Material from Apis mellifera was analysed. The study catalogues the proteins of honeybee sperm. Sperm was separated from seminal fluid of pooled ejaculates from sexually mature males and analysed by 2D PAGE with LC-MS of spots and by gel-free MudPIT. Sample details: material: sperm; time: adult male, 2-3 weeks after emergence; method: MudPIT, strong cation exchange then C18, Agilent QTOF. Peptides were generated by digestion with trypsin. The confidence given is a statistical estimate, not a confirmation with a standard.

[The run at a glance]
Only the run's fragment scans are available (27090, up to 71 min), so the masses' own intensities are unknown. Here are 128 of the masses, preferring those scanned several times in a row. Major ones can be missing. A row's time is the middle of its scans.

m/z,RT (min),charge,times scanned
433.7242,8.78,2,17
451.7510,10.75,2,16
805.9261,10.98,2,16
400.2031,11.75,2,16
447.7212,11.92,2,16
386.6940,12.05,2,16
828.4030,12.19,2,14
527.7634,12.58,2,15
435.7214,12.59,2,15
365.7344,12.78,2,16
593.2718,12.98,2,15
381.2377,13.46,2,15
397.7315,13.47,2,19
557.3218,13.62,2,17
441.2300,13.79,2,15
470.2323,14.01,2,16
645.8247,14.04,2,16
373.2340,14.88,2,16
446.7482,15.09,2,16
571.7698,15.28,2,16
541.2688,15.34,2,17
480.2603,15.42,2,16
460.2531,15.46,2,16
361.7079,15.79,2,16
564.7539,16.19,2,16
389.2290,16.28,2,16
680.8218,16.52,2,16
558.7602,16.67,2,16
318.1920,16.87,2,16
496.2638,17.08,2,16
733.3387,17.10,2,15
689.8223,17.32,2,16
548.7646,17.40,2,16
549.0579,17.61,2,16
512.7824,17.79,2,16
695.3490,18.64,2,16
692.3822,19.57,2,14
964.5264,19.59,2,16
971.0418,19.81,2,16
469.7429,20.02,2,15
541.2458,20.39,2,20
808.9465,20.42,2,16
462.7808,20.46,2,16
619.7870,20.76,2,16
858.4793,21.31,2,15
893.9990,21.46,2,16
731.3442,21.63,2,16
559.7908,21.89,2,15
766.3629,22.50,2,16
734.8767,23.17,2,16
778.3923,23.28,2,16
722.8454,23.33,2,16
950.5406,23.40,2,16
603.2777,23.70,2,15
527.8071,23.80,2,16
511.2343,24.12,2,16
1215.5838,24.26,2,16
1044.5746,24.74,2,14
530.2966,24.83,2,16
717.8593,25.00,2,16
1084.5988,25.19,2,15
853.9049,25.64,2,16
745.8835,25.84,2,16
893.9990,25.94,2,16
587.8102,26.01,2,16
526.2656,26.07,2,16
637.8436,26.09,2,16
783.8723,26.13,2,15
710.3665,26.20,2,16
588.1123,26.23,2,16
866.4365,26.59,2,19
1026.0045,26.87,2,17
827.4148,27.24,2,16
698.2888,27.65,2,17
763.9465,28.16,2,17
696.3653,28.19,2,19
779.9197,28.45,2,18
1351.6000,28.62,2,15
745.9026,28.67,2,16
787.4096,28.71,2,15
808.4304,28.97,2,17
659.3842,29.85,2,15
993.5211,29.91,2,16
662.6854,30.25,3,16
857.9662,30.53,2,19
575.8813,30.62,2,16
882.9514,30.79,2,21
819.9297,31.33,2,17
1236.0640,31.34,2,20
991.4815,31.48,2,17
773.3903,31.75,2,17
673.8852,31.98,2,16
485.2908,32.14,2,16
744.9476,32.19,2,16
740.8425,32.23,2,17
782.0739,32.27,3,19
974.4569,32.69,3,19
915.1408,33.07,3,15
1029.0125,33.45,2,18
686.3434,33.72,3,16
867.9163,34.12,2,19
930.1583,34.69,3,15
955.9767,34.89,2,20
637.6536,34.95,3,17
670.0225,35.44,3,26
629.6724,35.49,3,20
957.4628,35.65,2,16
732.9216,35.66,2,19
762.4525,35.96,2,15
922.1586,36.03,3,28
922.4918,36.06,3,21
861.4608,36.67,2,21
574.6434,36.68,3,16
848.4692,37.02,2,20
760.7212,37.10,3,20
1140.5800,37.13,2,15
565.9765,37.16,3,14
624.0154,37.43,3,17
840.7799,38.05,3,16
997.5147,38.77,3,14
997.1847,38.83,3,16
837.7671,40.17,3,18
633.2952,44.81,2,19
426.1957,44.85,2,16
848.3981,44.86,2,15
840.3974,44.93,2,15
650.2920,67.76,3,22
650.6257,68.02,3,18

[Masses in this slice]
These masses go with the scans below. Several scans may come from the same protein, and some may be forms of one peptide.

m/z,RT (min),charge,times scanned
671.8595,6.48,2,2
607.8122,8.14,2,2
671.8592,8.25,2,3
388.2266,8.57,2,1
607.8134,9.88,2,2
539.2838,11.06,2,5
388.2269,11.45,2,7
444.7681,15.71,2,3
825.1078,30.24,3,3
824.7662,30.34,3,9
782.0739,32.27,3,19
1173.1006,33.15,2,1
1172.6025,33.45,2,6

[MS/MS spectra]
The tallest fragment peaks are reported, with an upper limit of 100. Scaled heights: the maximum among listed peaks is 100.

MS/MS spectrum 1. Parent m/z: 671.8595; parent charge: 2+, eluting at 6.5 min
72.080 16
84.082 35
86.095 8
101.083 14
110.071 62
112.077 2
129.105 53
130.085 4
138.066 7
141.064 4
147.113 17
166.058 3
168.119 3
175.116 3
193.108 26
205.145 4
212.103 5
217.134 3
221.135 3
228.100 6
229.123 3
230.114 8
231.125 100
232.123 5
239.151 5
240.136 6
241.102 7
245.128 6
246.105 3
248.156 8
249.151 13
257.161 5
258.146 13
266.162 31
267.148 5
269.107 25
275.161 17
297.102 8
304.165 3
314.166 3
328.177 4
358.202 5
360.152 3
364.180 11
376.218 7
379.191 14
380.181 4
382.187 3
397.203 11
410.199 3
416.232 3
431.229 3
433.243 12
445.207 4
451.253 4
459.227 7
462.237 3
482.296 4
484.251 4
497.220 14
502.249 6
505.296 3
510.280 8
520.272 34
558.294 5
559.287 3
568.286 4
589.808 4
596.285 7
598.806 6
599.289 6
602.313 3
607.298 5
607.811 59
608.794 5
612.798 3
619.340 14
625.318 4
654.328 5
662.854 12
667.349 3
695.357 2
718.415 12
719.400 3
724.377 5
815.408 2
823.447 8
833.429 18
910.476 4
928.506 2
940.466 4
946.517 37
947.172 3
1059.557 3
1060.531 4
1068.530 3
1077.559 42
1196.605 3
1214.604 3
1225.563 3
First choice: KHMLDVVSGTQK
Est. probability: 99%
Matched peaks: imm(V) = 72.080 | imm(K-NH3) = 84.082 | imm(L/I) = 86.095 | imm(H) = 110.071 | y1-H2O = 129.105 | y1-NH3 = 130.085 | y1 = 147.113 | int. TQ-H2O = 212.103 | int. ML-CO = 217.134 | int. SGT-H2O = 228.100 | int. TQ = 230.114 | int. ML = 245.128 | int. SGT = 246.105 | b2-H2O = 248.156 | y2-H2O = 257.161 | y2-NH3 = 258.146 | b2 = 266.162 | int. HM = 269.107 | int. DVV = 314.166 | y3-H2O = 358.202 | int. MLD = 360.152 | y3 = 376.218 | b3-H2O = 379.191 | b3-NH3 = 380.181 | int. HML = 382.187 | b3 = 397.203 | y4 = 433.243 | int. MLDV = 459.227 | a4 = 482.296 | b9++ = 484.251 | int. HMLD = 497.220 | y5-H2O = 502.249 | b4 = 510.280 | y5 = 520.272 | b11-H2O++ = 589.808 | b11++ = 598.806 | y11-NH3++ = 599.289 | y6-NH3 = 602.313 | b5-H2O = 607.298 | y11++ = 607.811 | y6 = 619.340 | b5 = 625.318 | precursor-H2O++ = 662.854 | y7 = 718.415 | b6 = 724.377 | y8-H2O = 815.408 | b7 = 823.447 | y8 = 833.429 | b8 = 910.476 | y9-H2O = 928.506 | y9 = 946.517 | y10-H2O = 1059.557 | y10-NH3 = 1060.531 | b10 = 1068.530 | y10 = 1077.559 | b11 = 1196.605 | y11 = 1214.604

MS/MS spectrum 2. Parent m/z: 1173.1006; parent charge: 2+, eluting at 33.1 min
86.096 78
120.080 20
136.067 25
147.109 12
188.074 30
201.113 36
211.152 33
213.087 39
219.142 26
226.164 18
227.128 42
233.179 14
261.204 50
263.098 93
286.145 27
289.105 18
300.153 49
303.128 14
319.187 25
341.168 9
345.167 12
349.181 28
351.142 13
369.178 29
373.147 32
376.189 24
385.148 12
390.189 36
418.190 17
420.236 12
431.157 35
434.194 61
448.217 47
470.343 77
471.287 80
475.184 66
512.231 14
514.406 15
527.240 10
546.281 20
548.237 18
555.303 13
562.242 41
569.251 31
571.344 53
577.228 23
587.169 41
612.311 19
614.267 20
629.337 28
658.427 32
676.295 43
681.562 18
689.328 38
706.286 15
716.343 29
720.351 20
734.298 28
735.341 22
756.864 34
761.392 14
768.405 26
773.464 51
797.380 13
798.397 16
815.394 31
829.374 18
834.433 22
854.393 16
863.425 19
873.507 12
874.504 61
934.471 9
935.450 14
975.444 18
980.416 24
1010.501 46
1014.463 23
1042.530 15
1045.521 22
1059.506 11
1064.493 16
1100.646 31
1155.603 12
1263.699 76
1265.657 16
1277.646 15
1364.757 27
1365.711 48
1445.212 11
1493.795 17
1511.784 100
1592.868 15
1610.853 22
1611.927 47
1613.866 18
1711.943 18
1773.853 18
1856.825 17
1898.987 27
First choice: GELFDATVFTYNITNSTPLLK as its M+1 isotope
Est. probability: 85%
Matched peaks: imm(L/I) = 86.096 | imm(F) = 120.080 | y1 = 147.109 | int. STP = 286.145 | b3 = 300.153 | int. TNS = 303.128 | int. LFD = 376.189 | y4 = 470.343 | b5 = 562.242 | y6 = 658.427 | b7-H2O = 716.343 | b8-H2O = 815.394 | y8 = 873.507 | y8 isotope = 874.504 | y10 = 1100.646 | y11 = 1263.699 | y12 = 1364.757 | y13-H2O = 1493.795 | y13 = 1511.784 | y14-H2O = 1592.868 | y14 = 1610.853 | y15 = 1711.943 | b16 = 1773.853 | b17-H2O = 1856.825

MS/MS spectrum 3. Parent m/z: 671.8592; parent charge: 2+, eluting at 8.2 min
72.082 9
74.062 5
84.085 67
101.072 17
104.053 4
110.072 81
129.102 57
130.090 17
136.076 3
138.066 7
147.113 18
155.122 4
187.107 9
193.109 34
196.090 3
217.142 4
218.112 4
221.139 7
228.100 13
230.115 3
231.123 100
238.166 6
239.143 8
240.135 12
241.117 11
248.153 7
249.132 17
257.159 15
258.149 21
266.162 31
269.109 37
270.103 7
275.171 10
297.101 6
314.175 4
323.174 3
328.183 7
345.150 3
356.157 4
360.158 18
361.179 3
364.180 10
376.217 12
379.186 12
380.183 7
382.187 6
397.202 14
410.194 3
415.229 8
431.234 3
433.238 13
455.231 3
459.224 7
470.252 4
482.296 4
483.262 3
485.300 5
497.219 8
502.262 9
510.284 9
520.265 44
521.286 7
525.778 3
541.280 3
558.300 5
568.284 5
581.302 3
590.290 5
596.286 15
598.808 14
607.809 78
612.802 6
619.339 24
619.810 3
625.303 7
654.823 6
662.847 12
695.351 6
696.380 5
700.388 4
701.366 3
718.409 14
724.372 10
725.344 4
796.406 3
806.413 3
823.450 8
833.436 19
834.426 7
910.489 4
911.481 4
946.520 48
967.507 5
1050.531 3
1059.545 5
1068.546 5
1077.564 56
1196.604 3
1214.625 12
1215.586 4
The same precursor as scan 1, but 2 min later. The peaks in common include scan 1's y5, y6, y7, y8, y9, y10, y11 and y11++.
First choice: KHMLDVVSGTQK
Est. probability: 99%
Matched peaks: imm(V) = 72.082 | imm(T) = 74.062 | imm(Q) = 101.072 | imm(M) = 104.053 | imm(H) = 110.072 | y1-H2O = 129.102 | y1-NH3 = 130.090 | y1 = 147.113 | int. VS = 187.107 | int. TQ = 230.115 | a2 = 238.166 | b2-H2O = 248.153 | b2-NH3 = 249.132 | y2-H2O = 257.159 | y2-NH3 = 258.149 | b2 = 266.162 | int. HM = 269.109 | y2 = 275.171 | int. DVV = 314.175 | int. LDV = 328.183 | int. MLD = 360.158 | y3 = 376.217 | b3-H2O = 379.186 | b3-NH3 = 380.183 | int. HML = 382.187 | b3 = 397.202 | y4-H2O = 415.229 | y4 = 433.238 | int. MLDV = 459.224 | a4 = 482.296 | int. HMLD = 497.219 | y5-H2O = 502.262 | b4 = 510.284 | y5 = 520.265 | b10-H2O++ = 525.778 | b11-NH3++ = 590.290 | b11++ = 598.808 | y11++ = 607.809 | y6 = 619.339 | b5 = 625.303 | precursor-H2O++ = 662.847 | a6 = 696.380 | y7-H2O = 700.388 | y7-NH3 = 701.366 | y7 = 718.409 | b6 = 724.372 | b7-NH3 = 806.413 | b7 = 823.450 | y8 = 833.436 | y8 isotope = 834.426 | b8 = 910.489 | b8 isotope = 911.481 | y9 = 946.520 | b9 = 967.507 | b10-H2O = 1050.531 | y10-H2O = 1059.545 | b10 = 1068.546 | y10 = 1077.564 | b11 = 1196.604 | y11 = 1214.625

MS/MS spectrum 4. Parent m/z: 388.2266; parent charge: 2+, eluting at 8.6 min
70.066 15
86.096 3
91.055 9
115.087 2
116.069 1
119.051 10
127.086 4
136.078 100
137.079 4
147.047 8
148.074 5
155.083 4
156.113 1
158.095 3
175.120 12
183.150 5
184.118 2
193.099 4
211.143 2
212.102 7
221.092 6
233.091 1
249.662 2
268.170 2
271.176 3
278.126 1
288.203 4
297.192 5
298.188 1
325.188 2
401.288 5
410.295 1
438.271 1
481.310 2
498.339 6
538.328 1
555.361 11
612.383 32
First choice: YGGPLLR
Est. probability: 99%
Matched peaks: imm(P) = 70.066 | imm(L/I) = 86.096 | int. GP-CO = 127.086 | imm(Y) = 136.078 | imm(Y) isotope = 137.079 | int. GP = 155.083 | y1-NH3 = 158.095 | y1 = 175.120 | int. PL-CO = 183.150 | a2 = 193.099 | int. PL = 211.143 | int. GGP = 212.102 | b2 = 221.092 | int. GPL = 268.170 | y2-NH3 = 271.176 | y2 = 288.203 | int. GGPL = 325.188 | y3 = 401.288 | y4-NH3 = 481.310 | y4 = 498.339 | y5 = 555.361 | y6 = 612.383

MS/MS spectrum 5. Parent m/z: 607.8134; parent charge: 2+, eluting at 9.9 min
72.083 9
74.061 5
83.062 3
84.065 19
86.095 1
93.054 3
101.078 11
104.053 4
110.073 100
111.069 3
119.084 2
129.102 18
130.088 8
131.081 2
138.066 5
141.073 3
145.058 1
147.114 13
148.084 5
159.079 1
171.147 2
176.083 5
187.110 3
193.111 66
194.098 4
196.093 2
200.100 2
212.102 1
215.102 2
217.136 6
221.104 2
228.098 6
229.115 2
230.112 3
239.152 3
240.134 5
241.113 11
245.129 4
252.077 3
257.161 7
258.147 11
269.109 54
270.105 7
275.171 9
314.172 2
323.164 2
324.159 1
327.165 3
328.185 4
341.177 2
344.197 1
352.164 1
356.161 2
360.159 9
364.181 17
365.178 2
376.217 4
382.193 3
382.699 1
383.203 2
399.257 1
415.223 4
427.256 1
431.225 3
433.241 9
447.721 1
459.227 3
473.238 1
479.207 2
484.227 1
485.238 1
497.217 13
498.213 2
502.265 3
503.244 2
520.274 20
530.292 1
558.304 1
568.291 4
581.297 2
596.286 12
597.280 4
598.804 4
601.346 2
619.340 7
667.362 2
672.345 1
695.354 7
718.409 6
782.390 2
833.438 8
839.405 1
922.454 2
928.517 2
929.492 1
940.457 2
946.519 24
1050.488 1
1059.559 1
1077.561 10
Compared with scan 3, the neutral mass is about 128.09 Da lighter. The peaks in common include that scan's y3, y4, y5, y6, y7, y8, y9 and y10. Shifted by that mass: that scan's b3 to 269.109 (b2 here), b4 to 382.193 (b3 here), b5 to 497.217 (b4 here), b6 to 596.286 (b5 here), b7 to 695.354 (b6 here).
First choice: HMLDVVSGTQK
Est. probability: 99%
Matched peaks: imm(V) = 72.083 | imm(T) = 74.061 | imm(L/I) = 86.095 | imm(M) = 104.053 | imm(H) = 110.073 | y1-H2O = 129.102 | y1-NH3 = 130.088 | int. GT-CO = 131.081 | int. SG = 145.058 | y1 = 147.114 | int. GT = 159.079 | int. VS = 187.110 | int. TQ-H2O = 212.102 | int. DV = 215.102 | int. ML-CO = 217.136 | int. LD = 229.115 | int. TQ = 230.112 | a2 = 241.113 | int. ML = 245.129 | y2-H2O = 257.161 | y2-NH3 = 258.147 | b2 = 269.109 | y2 = 275.171 | int. DVV = 314.172 | int. LDV = 328.185 | int. MLD = 360.159 | b3-H2O = 364.181 | y3 = 376.217 | b3 = 382.193 | int. LDVV = 427.256 | y4 = 433.241 | int. MLDV = 459.227 | b4-H2O = 479.207 | b4 = 497.217 | b4 isotope = 498.213 | y5-H2O = 502.265 | y5-NH3 = 503.244 | y5 = 520.274 | a5 = 568.291 | b5 = 596.286 | b5 isotope = 597.280 | precursor-H2O++ = 598.804 | y6 = 619.340 | a6 = 667.362 | b6 = 695.354 | y7 = 718.409 | b7 = 782.390 | y8 = 833.438 | b8 = 839.405 | b9-H2O = 922.454 | y9-H2O = 928.517 | y9-NH3 = 929.492 | b9 = 940.457 | y9 = 946.519 | y10-H2O = 1059.559 | y10 = 1077.561

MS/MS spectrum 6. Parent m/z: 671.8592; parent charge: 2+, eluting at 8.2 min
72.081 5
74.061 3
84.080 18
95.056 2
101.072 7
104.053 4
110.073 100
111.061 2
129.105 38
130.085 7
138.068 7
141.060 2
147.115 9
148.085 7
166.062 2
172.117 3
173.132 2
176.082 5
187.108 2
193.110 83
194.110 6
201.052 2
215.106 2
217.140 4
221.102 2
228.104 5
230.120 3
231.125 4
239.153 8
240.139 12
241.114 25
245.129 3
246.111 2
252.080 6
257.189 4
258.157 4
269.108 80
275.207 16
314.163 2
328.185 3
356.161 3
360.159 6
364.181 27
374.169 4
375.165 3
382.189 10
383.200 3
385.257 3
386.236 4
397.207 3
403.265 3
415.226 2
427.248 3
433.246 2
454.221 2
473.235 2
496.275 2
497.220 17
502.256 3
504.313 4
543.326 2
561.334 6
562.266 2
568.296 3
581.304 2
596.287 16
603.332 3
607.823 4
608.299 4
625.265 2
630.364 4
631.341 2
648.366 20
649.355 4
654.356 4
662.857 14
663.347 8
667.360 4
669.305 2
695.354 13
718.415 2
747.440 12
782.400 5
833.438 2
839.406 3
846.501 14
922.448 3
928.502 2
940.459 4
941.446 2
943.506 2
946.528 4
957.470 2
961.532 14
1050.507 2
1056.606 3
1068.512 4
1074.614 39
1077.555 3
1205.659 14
Compared with scan 5, the neutral mass is about 128.09 Da heavier. The peaks in common include scan 5's b2, b3, b4, b5, b6, b8, b9 and y1. Shifted by that mass: that scan's y2 to 403.265 (y3 here), y3 to 504.313 (y4 here), y4 to 561.334 (y5 here), y5 to 648.366 (y6 here), y6 to 747.440 (y7 here).
First choice: HMLDVVSGTQKK
Est. probability: 99%
Matched peaks: imm(V) = 72.081 | imm(T) = 74.061 | imm(K-NH3) = 84.080 | imm(Q) = 101.072 | imm(M) = 104.053 | imm(H) = 110.073 | y1-H2O = 129.105 | y1-NH3 = 130.085 | y1 = 147.115 | int. VS = 187.108 | int. DV = 215.106 | int. ML-CO = 217.140 | a2 = 241.114 | int. ML = 245.129 | int. SGT = 246.111 | b2 = 269.108 | y2 = 275.207 | int. LDV = 328.185 | int. MLD = 360.159 | b3-H2O = 364.181 | int. SGTQ = 374.169 | b3 = 382.189 | y3-H2O = 385.257 | y3-NH3 = 386.236 | y3 = 403.265 | int. GTQK = 415.226 | int. LDVV = 427.248 | b4 = 497.220 | y4 = 504.313 | y5-H2O = 543.326 | y5 = 561.334 | a5 = 568.296 | b5 = 596.287 | y11++ = 603.332 | y6-H2O = 630.364 | y6-NH3 = 631.341 | y6 = 648.366 | precursor-H2O++ = 662.857 | precursor-NH3++ = 663.347 | a6 = 667.360 | b6 = 695.354 | y7 = 747.440 | b8 = 839.406 | y8 = 846.501 | b9-H2O = 922.448 | b9 = 940.459 | y9-H2O = 943.506 | y9 = 961.532 | b10-H2O = 1050.507 | y10-H2O = 1056.606 | b10 = 1068.512 | y10 = 1074.614 | y11 = 1205.659

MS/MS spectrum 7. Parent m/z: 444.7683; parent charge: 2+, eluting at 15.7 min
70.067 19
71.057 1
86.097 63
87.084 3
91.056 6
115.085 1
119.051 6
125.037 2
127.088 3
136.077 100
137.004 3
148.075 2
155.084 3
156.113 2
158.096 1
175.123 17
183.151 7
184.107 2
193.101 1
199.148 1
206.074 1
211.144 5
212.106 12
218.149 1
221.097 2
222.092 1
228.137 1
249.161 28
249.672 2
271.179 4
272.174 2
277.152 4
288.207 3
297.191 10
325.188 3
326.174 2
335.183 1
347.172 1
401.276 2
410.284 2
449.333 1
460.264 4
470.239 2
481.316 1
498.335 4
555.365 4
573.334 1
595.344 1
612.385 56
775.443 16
Against scan 4, this peptide measures about 113.08 Da heavier. Shared peaks include that scan's y1, y2, y4, y5 and y6.
First choice: LYGGPLLR
Est. probability: 99%
Matched peaks: imm(P) = 70.067 | imm(L/I) = 86.097 | int. GP-CO = 127.088 | imm(Y) = 136.077 | int. GP = 155.084 | y1-NH3 = 158.096 | y1 = 175.123 | int. PL-CO = 183.151 | int. PL = 211.144 | int. GGP = 212.106 | a2 = 249.161 | y4++ = 249.672 | y2-NH3 = 271.179 | b2 = 277.152 | y2 = 288.207 | int. GGPL = 325.188 | y3 = 401.276 | b5-H2O = 470.239 | y4-NH3 = 481.316 | y4 = 498.335 | y5 = 555.365 | y6-NH3 = 595.344 | y6 = 612.385 | y7 = 775.443

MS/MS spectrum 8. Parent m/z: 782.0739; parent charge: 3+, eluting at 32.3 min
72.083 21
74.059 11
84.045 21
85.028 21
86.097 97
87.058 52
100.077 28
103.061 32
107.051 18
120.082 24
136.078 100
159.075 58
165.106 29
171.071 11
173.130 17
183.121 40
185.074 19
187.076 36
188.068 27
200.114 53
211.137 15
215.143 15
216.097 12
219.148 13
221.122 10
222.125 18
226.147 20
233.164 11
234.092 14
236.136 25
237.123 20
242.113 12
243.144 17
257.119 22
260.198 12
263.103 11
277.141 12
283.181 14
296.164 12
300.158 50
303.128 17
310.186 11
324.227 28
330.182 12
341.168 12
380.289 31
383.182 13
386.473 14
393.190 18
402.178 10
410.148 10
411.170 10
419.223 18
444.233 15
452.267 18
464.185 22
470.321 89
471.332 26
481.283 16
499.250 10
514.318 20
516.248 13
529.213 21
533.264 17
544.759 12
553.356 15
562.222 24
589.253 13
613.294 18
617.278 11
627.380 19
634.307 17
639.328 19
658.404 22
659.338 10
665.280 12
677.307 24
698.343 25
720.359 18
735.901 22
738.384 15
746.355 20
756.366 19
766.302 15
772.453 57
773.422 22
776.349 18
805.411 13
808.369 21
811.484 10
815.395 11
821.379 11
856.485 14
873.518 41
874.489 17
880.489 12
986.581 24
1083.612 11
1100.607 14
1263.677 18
First choice: GELFDATVFTYNITNSTPLLK
Est. probability: 99%
Matched peaks: imm(V) = 72.083 | y1++ = 74.059 | imm(E-H2O) = 84.045 | imm(L/I) = 86.097 | imm(N) = 87.058 | imm(F) = 120.082 | imm(Y) = 136.078 | a2 = 159.075 | b2 = 187.076 | y2 = 260.198 | b3 = 300.158 | int. TNS = 303.128 | int. PLL = 324.227 | int. ATVF = 419.223 | y4 = 470.321 | y4 isotope = 471.332 | y5-H2O = 553.356 | y6 = 658.404 | y7 = 772.453 | b8-H2O = 815.395 | y15++ = 856.485 | y8 = 873.518 | y9 = 986.581 | y10-NH3 = 1083.612 | y10 = 1100.607 | y11 = 1263.677

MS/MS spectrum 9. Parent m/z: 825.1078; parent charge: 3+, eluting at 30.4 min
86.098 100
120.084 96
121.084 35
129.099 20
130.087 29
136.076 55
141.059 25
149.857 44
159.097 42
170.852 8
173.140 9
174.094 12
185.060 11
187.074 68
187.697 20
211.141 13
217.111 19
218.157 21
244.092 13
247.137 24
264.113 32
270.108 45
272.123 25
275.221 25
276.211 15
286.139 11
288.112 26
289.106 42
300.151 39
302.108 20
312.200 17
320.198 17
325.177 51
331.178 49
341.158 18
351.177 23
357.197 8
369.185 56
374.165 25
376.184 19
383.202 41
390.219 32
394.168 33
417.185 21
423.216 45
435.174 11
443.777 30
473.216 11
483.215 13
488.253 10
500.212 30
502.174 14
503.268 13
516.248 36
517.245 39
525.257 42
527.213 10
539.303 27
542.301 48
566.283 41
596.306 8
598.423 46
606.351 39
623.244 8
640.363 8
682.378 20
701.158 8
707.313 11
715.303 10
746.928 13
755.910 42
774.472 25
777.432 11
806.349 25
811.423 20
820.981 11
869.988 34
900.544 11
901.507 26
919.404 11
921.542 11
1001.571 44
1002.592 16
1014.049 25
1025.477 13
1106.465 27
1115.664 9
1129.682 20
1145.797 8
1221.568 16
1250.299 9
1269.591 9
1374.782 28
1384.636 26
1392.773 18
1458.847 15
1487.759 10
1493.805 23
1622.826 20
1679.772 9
First choice: GELFDATVFTYNITNSTPLLKK as its M+1 isotope
Est. probability: 55%
Alternatives: GELFDATVFTYNITN(deam)STPLLKK, probability 25%; GELFDATVFTYN(deam)ITNSTPLLKK, probability 5%
Matched peaks, taking the likeliest candidate: imm(L/I) = 86.098 | imm(F) = 120.084 | y1-H2O = 129.099 | y1-NH3 = 130.087 | imm(Y) = 136.076 | b2 = 187.074 | int. DAT-H2O = 270.108 | int. STP = 286.139 | int. DAT = 288.112 | b3 = 300.151 | int. LFD = 376.184 | y5 = 598.423 | y11-NH3++ = 606.351 | y13++ = 746.928 | y14-H2O++ = 811.423 | y15++ = 869.988 | y8 = 900.544 | y9 = 1001.571 | y12-NH3 = 1374.782 | y14-NH3 = 1622.826

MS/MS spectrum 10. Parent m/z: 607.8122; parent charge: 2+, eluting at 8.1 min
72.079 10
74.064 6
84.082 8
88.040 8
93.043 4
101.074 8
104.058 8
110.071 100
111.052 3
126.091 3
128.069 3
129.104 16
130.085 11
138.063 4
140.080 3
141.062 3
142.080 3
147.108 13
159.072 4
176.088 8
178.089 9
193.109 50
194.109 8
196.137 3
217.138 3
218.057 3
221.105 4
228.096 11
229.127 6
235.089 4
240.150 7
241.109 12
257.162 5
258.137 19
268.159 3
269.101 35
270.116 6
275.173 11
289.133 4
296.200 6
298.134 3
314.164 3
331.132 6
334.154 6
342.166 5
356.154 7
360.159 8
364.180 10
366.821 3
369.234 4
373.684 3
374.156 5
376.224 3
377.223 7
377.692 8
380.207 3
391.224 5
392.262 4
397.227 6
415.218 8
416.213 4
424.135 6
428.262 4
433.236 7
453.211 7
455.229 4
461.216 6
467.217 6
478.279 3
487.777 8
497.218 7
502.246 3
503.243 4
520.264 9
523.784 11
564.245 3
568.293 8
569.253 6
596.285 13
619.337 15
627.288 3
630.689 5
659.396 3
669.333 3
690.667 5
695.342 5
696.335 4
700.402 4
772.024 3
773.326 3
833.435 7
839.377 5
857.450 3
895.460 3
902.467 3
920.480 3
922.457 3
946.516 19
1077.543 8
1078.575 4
The same precursor as scan 5, but 2 min earlier. Shared peaks include that scan's y2, y3, y4, y5, y6, y8, y9 and y10.
First choice: HMLDVVSGTQK
Est. probability: 99%
Matched peaks: imm(V) = 72.079 | imm(K-NH3) = 84.082 | imm(D) = 88.040 | imm(H) = 110.071 | y1-H2O = 129.104 | y1-NH3 = 130.085 | int. GT-H2O = 141.062 | y1 = 147.108 | int. GT = 159.072 | a2 = 241.109 | y2-H2O = 257.162 | y2-NH3 = 258.137 | b2 = 269.101 | y2 = 275.173 | int. DVV = 314.164 | int. MLD = 360.159 | b3-H2O = 364.180 | y3 = 376.224 | y4-H2O = 415.218 | y4-NH3 = 416.213 | y4 = 433.236 | b4 = 497.218 | y5-H2O = 502.246 | y5-NH3 = 503.243 | y5 = 520.264 | a5 = 568.293 | b5 = 596.285 | y6 = 619.337 | b6 = 695.342 | b6 isotope = 696.335 | y7-H2O = 700.402 | y8 = 833.435 | b8 = 839.377 | b9-H2O = 922.457 | y9 = 946.516 | y10 = 1077.543

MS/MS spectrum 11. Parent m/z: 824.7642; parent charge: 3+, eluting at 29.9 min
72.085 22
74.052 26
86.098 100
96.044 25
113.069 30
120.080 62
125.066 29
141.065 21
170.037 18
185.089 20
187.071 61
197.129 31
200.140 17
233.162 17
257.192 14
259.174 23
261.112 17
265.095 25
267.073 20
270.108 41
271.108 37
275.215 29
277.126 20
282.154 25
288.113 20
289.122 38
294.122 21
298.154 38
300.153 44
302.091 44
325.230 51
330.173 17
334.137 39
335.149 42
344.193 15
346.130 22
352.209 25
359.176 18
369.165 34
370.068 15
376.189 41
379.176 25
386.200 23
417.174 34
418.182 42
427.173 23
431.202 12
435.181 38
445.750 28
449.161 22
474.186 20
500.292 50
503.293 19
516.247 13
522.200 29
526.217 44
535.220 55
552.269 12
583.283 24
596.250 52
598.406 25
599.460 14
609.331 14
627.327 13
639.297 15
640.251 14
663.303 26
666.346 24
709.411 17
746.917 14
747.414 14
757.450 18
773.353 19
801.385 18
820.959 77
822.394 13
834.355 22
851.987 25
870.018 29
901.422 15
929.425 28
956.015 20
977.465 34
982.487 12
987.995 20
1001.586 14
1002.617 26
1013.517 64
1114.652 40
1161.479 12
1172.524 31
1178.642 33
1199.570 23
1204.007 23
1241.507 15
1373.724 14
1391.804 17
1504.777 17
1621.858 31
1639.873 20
Relative to scan 8, this peptide measures about 128.07 Da heavier. Recurring here: that scan's b2 and b3. Shifted by that mass: scan 8's y4 to 598.406 (y5 here), y8 to 1001.586 (y9 here), y9 to 1114.652 (y10 here).
First choice: GELFDATVFTYNITNSTPLLKK
Est. probability: 90%
Matched peaks: imm(L/I) = 86.098 | imm(F) = 120.080 | b2 = 187.071 | y2-H2O = 257.192 | int. DAT-H2O = 270.108 | y2 = 275.215 | b3-H2O = 282.154 | int. DAT = 288.113 | b3 = 300.153 | int. FDA = 334.137 | int. LFD = 376.189 | int. FDAT = 435.181 | int. FTYN = 526.217 | y5 = 598.406 | y13++ = 746.917 | y13++ isotope = 747.414 | y15++ = 870.018 | y17++ = 956.015 | y9 = 1001.586 | y18++ = 1013.517 | y10 = 1114.652 | y12-H2O = 1373.724 | y12 = 1391.804 | y14-H2O = 1621.858 | y14 = 1639.873

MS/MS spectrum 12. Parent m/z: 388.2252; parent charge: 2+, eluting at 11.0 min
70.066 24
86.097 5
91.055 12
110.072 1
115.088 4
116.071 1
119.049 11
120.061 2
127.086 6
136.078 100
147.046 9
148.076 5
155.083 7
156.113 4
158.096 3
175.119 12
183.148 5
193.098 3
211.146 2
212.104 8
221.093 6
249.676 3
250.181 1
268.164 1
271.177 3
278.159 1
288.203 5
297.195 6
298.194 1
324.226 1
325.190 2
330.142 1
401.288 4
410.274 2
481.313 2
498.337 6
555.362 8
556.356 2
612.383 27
Same precursor as scan 4, but 2 min later. Recurring here: that scan's b2, y1, y2, y3, y4, y5 and y6.
First choice: YGGPLLR
Est. probability: 99%
Matched peaks: imm(P) = 70.066 | imm(L/I) = 86.097 | int. GP-CO = 127.086 | imm(Y) = 136.078 | int. GP = 155.083 | y1 = 175.119 | int. PL-CO = 183.148 | a2 = 193.098 | int. PL = 211.146 | int. GGP = 212.104 | b2 = 221.093 | y4++ = 249.676 | y4++ isotope = 250.181 | int. GPL = 268.164 | y2-NH3 = 271.177 | y2 = 288.203 | int. PLL = 324.226 | int. GGPL = 325.190 | y3 = 401.288 | y4-NH3 = 481.313 | y4 = 498.337 | y5 = 555.362 | y5 isotope = 556.356 | y6 = 612.383

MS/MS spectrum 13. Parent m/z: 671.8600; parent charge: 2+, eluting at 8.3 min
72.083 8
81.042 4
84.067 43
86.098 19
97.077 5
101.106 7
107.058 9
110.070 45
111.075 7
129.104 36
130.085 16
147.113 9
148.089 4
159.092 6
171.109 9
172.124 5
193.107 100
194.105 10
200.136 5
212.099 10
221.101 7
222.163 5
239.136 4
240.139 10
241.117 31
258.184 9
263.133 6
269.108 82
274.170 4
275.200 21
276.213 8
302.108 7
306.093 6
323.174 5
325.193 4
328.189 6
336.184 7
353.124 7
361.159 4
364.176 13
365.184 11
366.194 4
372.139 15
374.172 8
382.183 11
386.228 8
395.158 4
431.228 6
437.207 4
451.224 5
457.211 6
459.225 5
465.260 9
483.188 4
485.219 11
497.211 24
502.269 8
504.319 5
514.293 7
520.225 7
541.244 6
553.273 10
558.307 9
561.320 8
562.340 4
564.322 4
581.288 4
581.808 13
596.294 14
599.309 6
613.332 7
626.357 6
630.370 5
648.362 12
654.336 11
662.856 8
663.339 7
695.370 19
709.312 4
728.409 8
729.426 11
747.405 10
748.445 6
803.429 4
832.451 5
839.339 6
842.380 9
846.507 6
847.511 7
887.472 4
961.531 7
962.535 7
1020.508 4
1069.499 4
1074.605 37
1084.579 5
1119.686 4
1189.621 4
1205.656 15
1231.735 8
Same precursor as scan 6 and at about the same time. The peaks in common include that scan's y1, y2, y4, y6, y8, y9, y10 and y11.
First choice: HMLDVVSGTQKK
Est. probability: 99%
Matched peaks: imm(V) = 72.083 | imm(L/I) = 86.098 | imm(K) = 101.106 | imm(H) = 110.070 | imm(H) isotope = 111.075 | y1-H2O = 129.104 | y1-NH3 = 130.085 | y1 = 147.113 | a2 = 241.117 | y2-NH3 = 258.184 | b2 = 269.108 | y2 = 275.200 | int. LDV = 328.189 | b3-H2O = 364.176 | int. SGTQ = 374.172 | b3 = 382.183 | y3-NH3 = 386.228 | int. MLDV = 459.225 | b4 = 497.211 | y4 = 504.319 | y5 = 561.320 | b5 = 596.294 | y6-H2O = 630.370 | y6 = 648.362 | precursor-H2O++ = 662.856 | precursor-NH3++ = 663.339 | b6 = 695.370 | y7-H2O = 729.426 | y8 = 846.507 | y9 = 961.531 | y9 isotope = 962.535 | y10 = 1074.605 | y11 = 1205.656

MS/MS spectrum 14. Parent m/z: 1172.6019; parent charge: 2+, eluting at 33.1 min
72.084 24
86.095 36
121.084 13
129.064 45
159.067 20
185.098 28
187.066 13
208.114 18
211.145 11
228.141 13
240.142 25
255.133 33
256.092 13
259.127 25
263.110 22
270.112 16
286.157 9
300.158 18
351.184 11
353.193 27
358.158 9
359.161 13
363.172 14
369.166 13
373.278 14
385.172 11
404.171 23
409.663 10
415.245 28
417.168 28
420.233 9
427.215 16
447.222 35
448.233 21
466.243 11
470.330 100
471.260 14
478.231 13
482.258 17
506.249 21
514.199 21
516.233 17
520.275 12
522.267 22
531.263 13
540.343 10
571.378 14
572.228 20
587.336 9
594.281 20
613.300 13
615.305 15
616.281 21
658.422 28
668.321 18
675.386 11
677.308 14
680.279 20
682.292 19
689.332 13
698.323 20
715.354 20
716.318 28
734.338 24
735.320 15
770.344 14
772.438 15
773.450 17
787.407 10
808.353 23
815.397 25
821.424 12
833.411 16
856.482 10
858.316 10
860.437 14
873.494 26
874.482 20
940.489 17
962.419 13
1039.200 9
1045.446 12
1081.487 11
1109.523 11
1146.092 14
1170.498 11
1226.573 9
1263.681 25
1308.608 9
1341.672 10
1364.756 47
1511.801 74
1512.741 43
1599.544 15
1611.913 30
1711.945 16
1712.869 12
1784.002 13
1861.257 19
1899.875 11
Same neutral mass as scan 8, in a different charge state. Shared peaks include that scan's b3, y4, y7, y11 and y15++.
First choice: GELFDATVFTYNITNSTPLLK
Est. probability: 99%
Matched peaks: imm(V) = 72.084 | imm(L/I) = 86.095 | b2 = 187.066 | b3 = 300.158 | y3 = 373.278 | int. TNST = 404.171 | b4 = 447.222 | b4 isotope = 448.233 | y4 = 470.330 | y5 = 571.378 | y6 = 658.422 | b7-H2O = 716.318 | b7 = 734.338 | y7 = 772.438 | b8-H2O = 815.397 | b8 = 833.411 | y15++ = 856.482 | y8 = 873.494 | y17-H2O++ = 940.489 | b9-H2O = 962.419 | b10 = 1081.487 | b11-H2O = 1226.573 | y11 = 1263.681 | y12 = 1364.756 | y13 = 1511.801 | y15 = 1711.945

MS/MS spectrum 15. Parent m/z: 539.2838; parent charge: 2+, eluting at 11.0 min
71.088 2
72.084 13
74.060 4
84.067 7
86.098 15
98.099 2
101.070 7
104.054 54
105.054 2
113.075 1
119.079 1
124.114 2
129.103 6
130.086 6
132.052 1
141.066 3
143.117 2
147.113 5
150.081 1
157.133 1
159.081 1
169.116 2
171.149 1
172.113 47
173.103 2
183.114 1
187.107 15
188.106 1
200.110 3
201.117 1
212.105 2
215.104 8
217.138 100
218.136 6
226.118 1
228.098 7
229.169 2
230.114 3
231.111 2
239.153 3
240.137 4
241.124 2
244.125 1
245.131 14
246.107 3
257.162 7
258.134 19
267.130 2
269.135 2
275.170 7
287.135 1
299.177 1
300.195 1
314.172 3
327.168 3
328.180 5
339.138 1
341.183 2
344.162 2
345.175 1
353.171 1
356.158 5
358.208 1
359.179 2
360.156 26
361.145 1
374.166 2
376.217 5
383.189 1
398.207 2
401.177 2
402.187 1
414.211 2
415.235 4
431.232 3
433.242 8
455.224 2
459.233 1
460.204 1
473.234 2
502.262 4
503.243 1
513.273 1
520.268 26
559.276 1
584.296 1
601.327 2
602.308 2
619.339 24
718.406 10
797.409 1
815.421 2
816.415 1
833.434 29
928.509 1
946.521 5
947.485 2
Compared with scan 10, this peptide measures about 137.06 Da lighter. Shared peaks include that scan's y1, y2, y3, y4, y5, y6, y8 and y9. Shifted by that mass: that scan's b4 to 360.156 (b3 here), b5 to 459.233 (b4 here).
First choice: MLDVVSGTQK
Est. probability: 99%
Matched peaks: imm(T) = 74.060 | imm(L/I) = 86.098 | imm(Q) = 101.070 | imm(M) = 104.054 | y1-H2O = 129.103 | y1-NH3 = 130.086 | y1 = 147.113 | int. VS = 187.107 | int. VS isotope = 188.106 | int. TQ-H2O = 212.105 | int. DV = 215.104 | a2 = 217.138 | int. VSG-H2O = 226.118 | int. SGT-H2O = 228.098 | int. TQ = 230.114 | int. VSG = 244.125 | b2 = 245.131 | int. SGT = 246.107 | y2-H2O = 257.162 | y2 = 275.170 | int. GTQ = 287.135 | int. DVV = 314.172 | int. LDV = 328.180 | int. VSGT = 345.175 | y3-H2O = 358.208 | b3 = 360.156 | int. SGTQ = 374.166 | y3 = 376.217 | y4-H2O = 415.235 | a4 = 431.232 | y4 = 433.242 | b4 = 459.233 | y5-H2O = 502.262 | y5-NH3 = 503.243 | y5 = 520.268 | y6-H2O = 601.327 | y6-NH3 = 602.308 | y6 = 619.339 | y7 = 718.406 | y8-H2O = 815.421 | y8-NH3 = 816.415 | y8 = 833.434 | y9-H2O = 928.509 | y9 = 946.521

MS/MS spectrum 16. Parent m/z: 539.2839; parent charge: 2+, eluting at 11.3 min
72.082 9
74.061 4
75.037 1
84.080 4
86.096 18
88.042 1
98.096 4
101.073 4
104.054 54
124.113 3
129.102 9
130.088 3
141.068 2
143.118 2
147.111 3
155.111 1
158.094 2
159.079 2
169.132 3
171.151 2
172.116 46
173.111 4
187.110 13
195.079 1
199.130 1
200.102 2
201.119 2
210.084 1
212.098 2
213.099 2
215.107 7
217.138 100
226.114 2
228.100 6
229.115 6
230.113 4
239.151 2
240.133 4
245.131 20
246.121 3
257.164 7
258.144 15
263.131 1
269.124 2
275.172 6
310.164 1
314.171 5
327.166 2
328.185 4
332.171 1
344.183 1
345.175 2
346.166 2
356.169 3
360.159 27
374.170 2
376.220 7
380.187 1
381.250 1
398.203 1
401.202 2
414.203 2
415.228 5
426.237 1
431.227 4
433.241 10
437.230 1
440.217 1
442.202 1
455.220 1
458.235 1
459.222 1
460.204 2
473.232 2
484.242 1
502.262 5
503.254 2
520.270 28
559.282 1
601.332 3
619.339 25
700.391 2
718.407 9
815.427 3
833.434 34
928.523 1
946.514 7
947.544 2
The same precursor as scan 15 and at about the same time. Shared peaks include that scan's y2, y3, y4, y5, y6, y7, y8 and y9.
First choice: MLDVVSGTQK
Est. probability: 99%
Matched peaks: imm(V) = 72.082 | imm(T) = 74.061 | imm(K-NH3) = 84.080 | imm(L/I) = 86.096 | imm(Q) = 101.073 | imm(M) = 104.054 | y1-H2O = 129.102 | y1-NH3 = 130.088 | int. GT-H2O = 141.068 | y1 = 147.111 | int. GT = 159.079 | int. VS = 187.110 | int. LD-CO = 201.119 | int. TQ-H2O = 212.098 | a2 = 217.138 | int. LD = 229.115 | int. TQ = 230.113 | b2 = 245.131 | y2-H2O = 257.164 | y2-NH3 = 258.144 | y2 = 275.172 | int. DVV = 314.171 | int. LDV = 328.185 | a3 = 332.171 | int. VSGT = 345.175 | b3 = 360.159 | int. SGTQ = 374.170 | y3 = 376.220 | int. DVVS = 401.202 | y4-H2O = 415.228 | a4 = 431.227 | y4 = 433.241 | b4 = 459.222 | y5-H2O = 502.262 | y5-NH3 = 503.254 | y5 = 520.270 | y6-H2O = 601.332 | y6 = 619.339 | y7-H2O = 700.391 | y7 = 718.407 | y8-H2O = 815.427 | y8 = 833.434 | y9-H2O = 928.523 | y9 = 946.514

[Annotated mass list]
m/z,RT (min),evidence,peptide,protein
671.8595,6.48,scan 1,KHMLDVVSGTQK,Venom acid phosphatase Acph-1 (Q5BLY5)
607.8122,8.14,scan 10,HMLDVVSGTQK,Venom acid phosphatase Acph-1 (Q5BLY5)
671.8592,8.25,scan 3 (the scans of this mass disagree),KHMLDVVSGTQK,Venom acid phosphatase Acph-1 (Q5BLY5)
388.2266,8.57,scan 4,YGGPLLR,Venom acid phosphatase Acph-1 (Q5BLY5)
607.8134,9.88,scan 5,HMLDVVSGTQK,Venom acid phosphatase Acph-1 (Q5BLY5)
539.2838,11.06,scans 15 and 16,MLDVVSGTQK,Venom acid phosphatase Acph-1 (Q5BLY5)
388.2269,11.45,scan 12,YGGPLLR,Venom acid phosphatase Acph-1 (Q5BLY5)
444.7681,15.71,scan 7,LYGGPLLR,Venom acid phosphatase Acph-1 (Q5BLY5)
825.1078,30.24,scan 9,GELFDATVFTYNITNSTPLLKK as its M+1 isotope (modification uncertain),Venom acid phosphatase Acph-1 (Q5BLY5)
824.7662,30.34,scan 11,GELFDATVFTYNITNSTPLLKK,Venom acid phosphatase Acph-1 (Q5BLY5)
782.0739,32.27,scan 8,GELFDATVFTYNITNSTPLLK,Venom acid phosphatase Acph-1 (Q5BLY5)
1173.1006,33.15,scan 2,GELFDATVFTYNITNSTPLLK as its M+1 isotope,Venom acid phosphatase Acph-1 (Q5BLY5)
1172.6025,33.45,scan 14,GELFDATVFTYNITNSTPLLK,Venom acid phosphatase Acph-1 (Q5BLY5)

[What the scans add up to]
- Scans 1, 2, 3, 4, 5, 6, 7, 8, 9, 10, 11, 12, 13, 14, 15 and 16: 8 peptides of Venom acid phosphatase Acph-1 (Q5BLY5). These scans cover residues 217-246 and 250-262 of its 388 residues.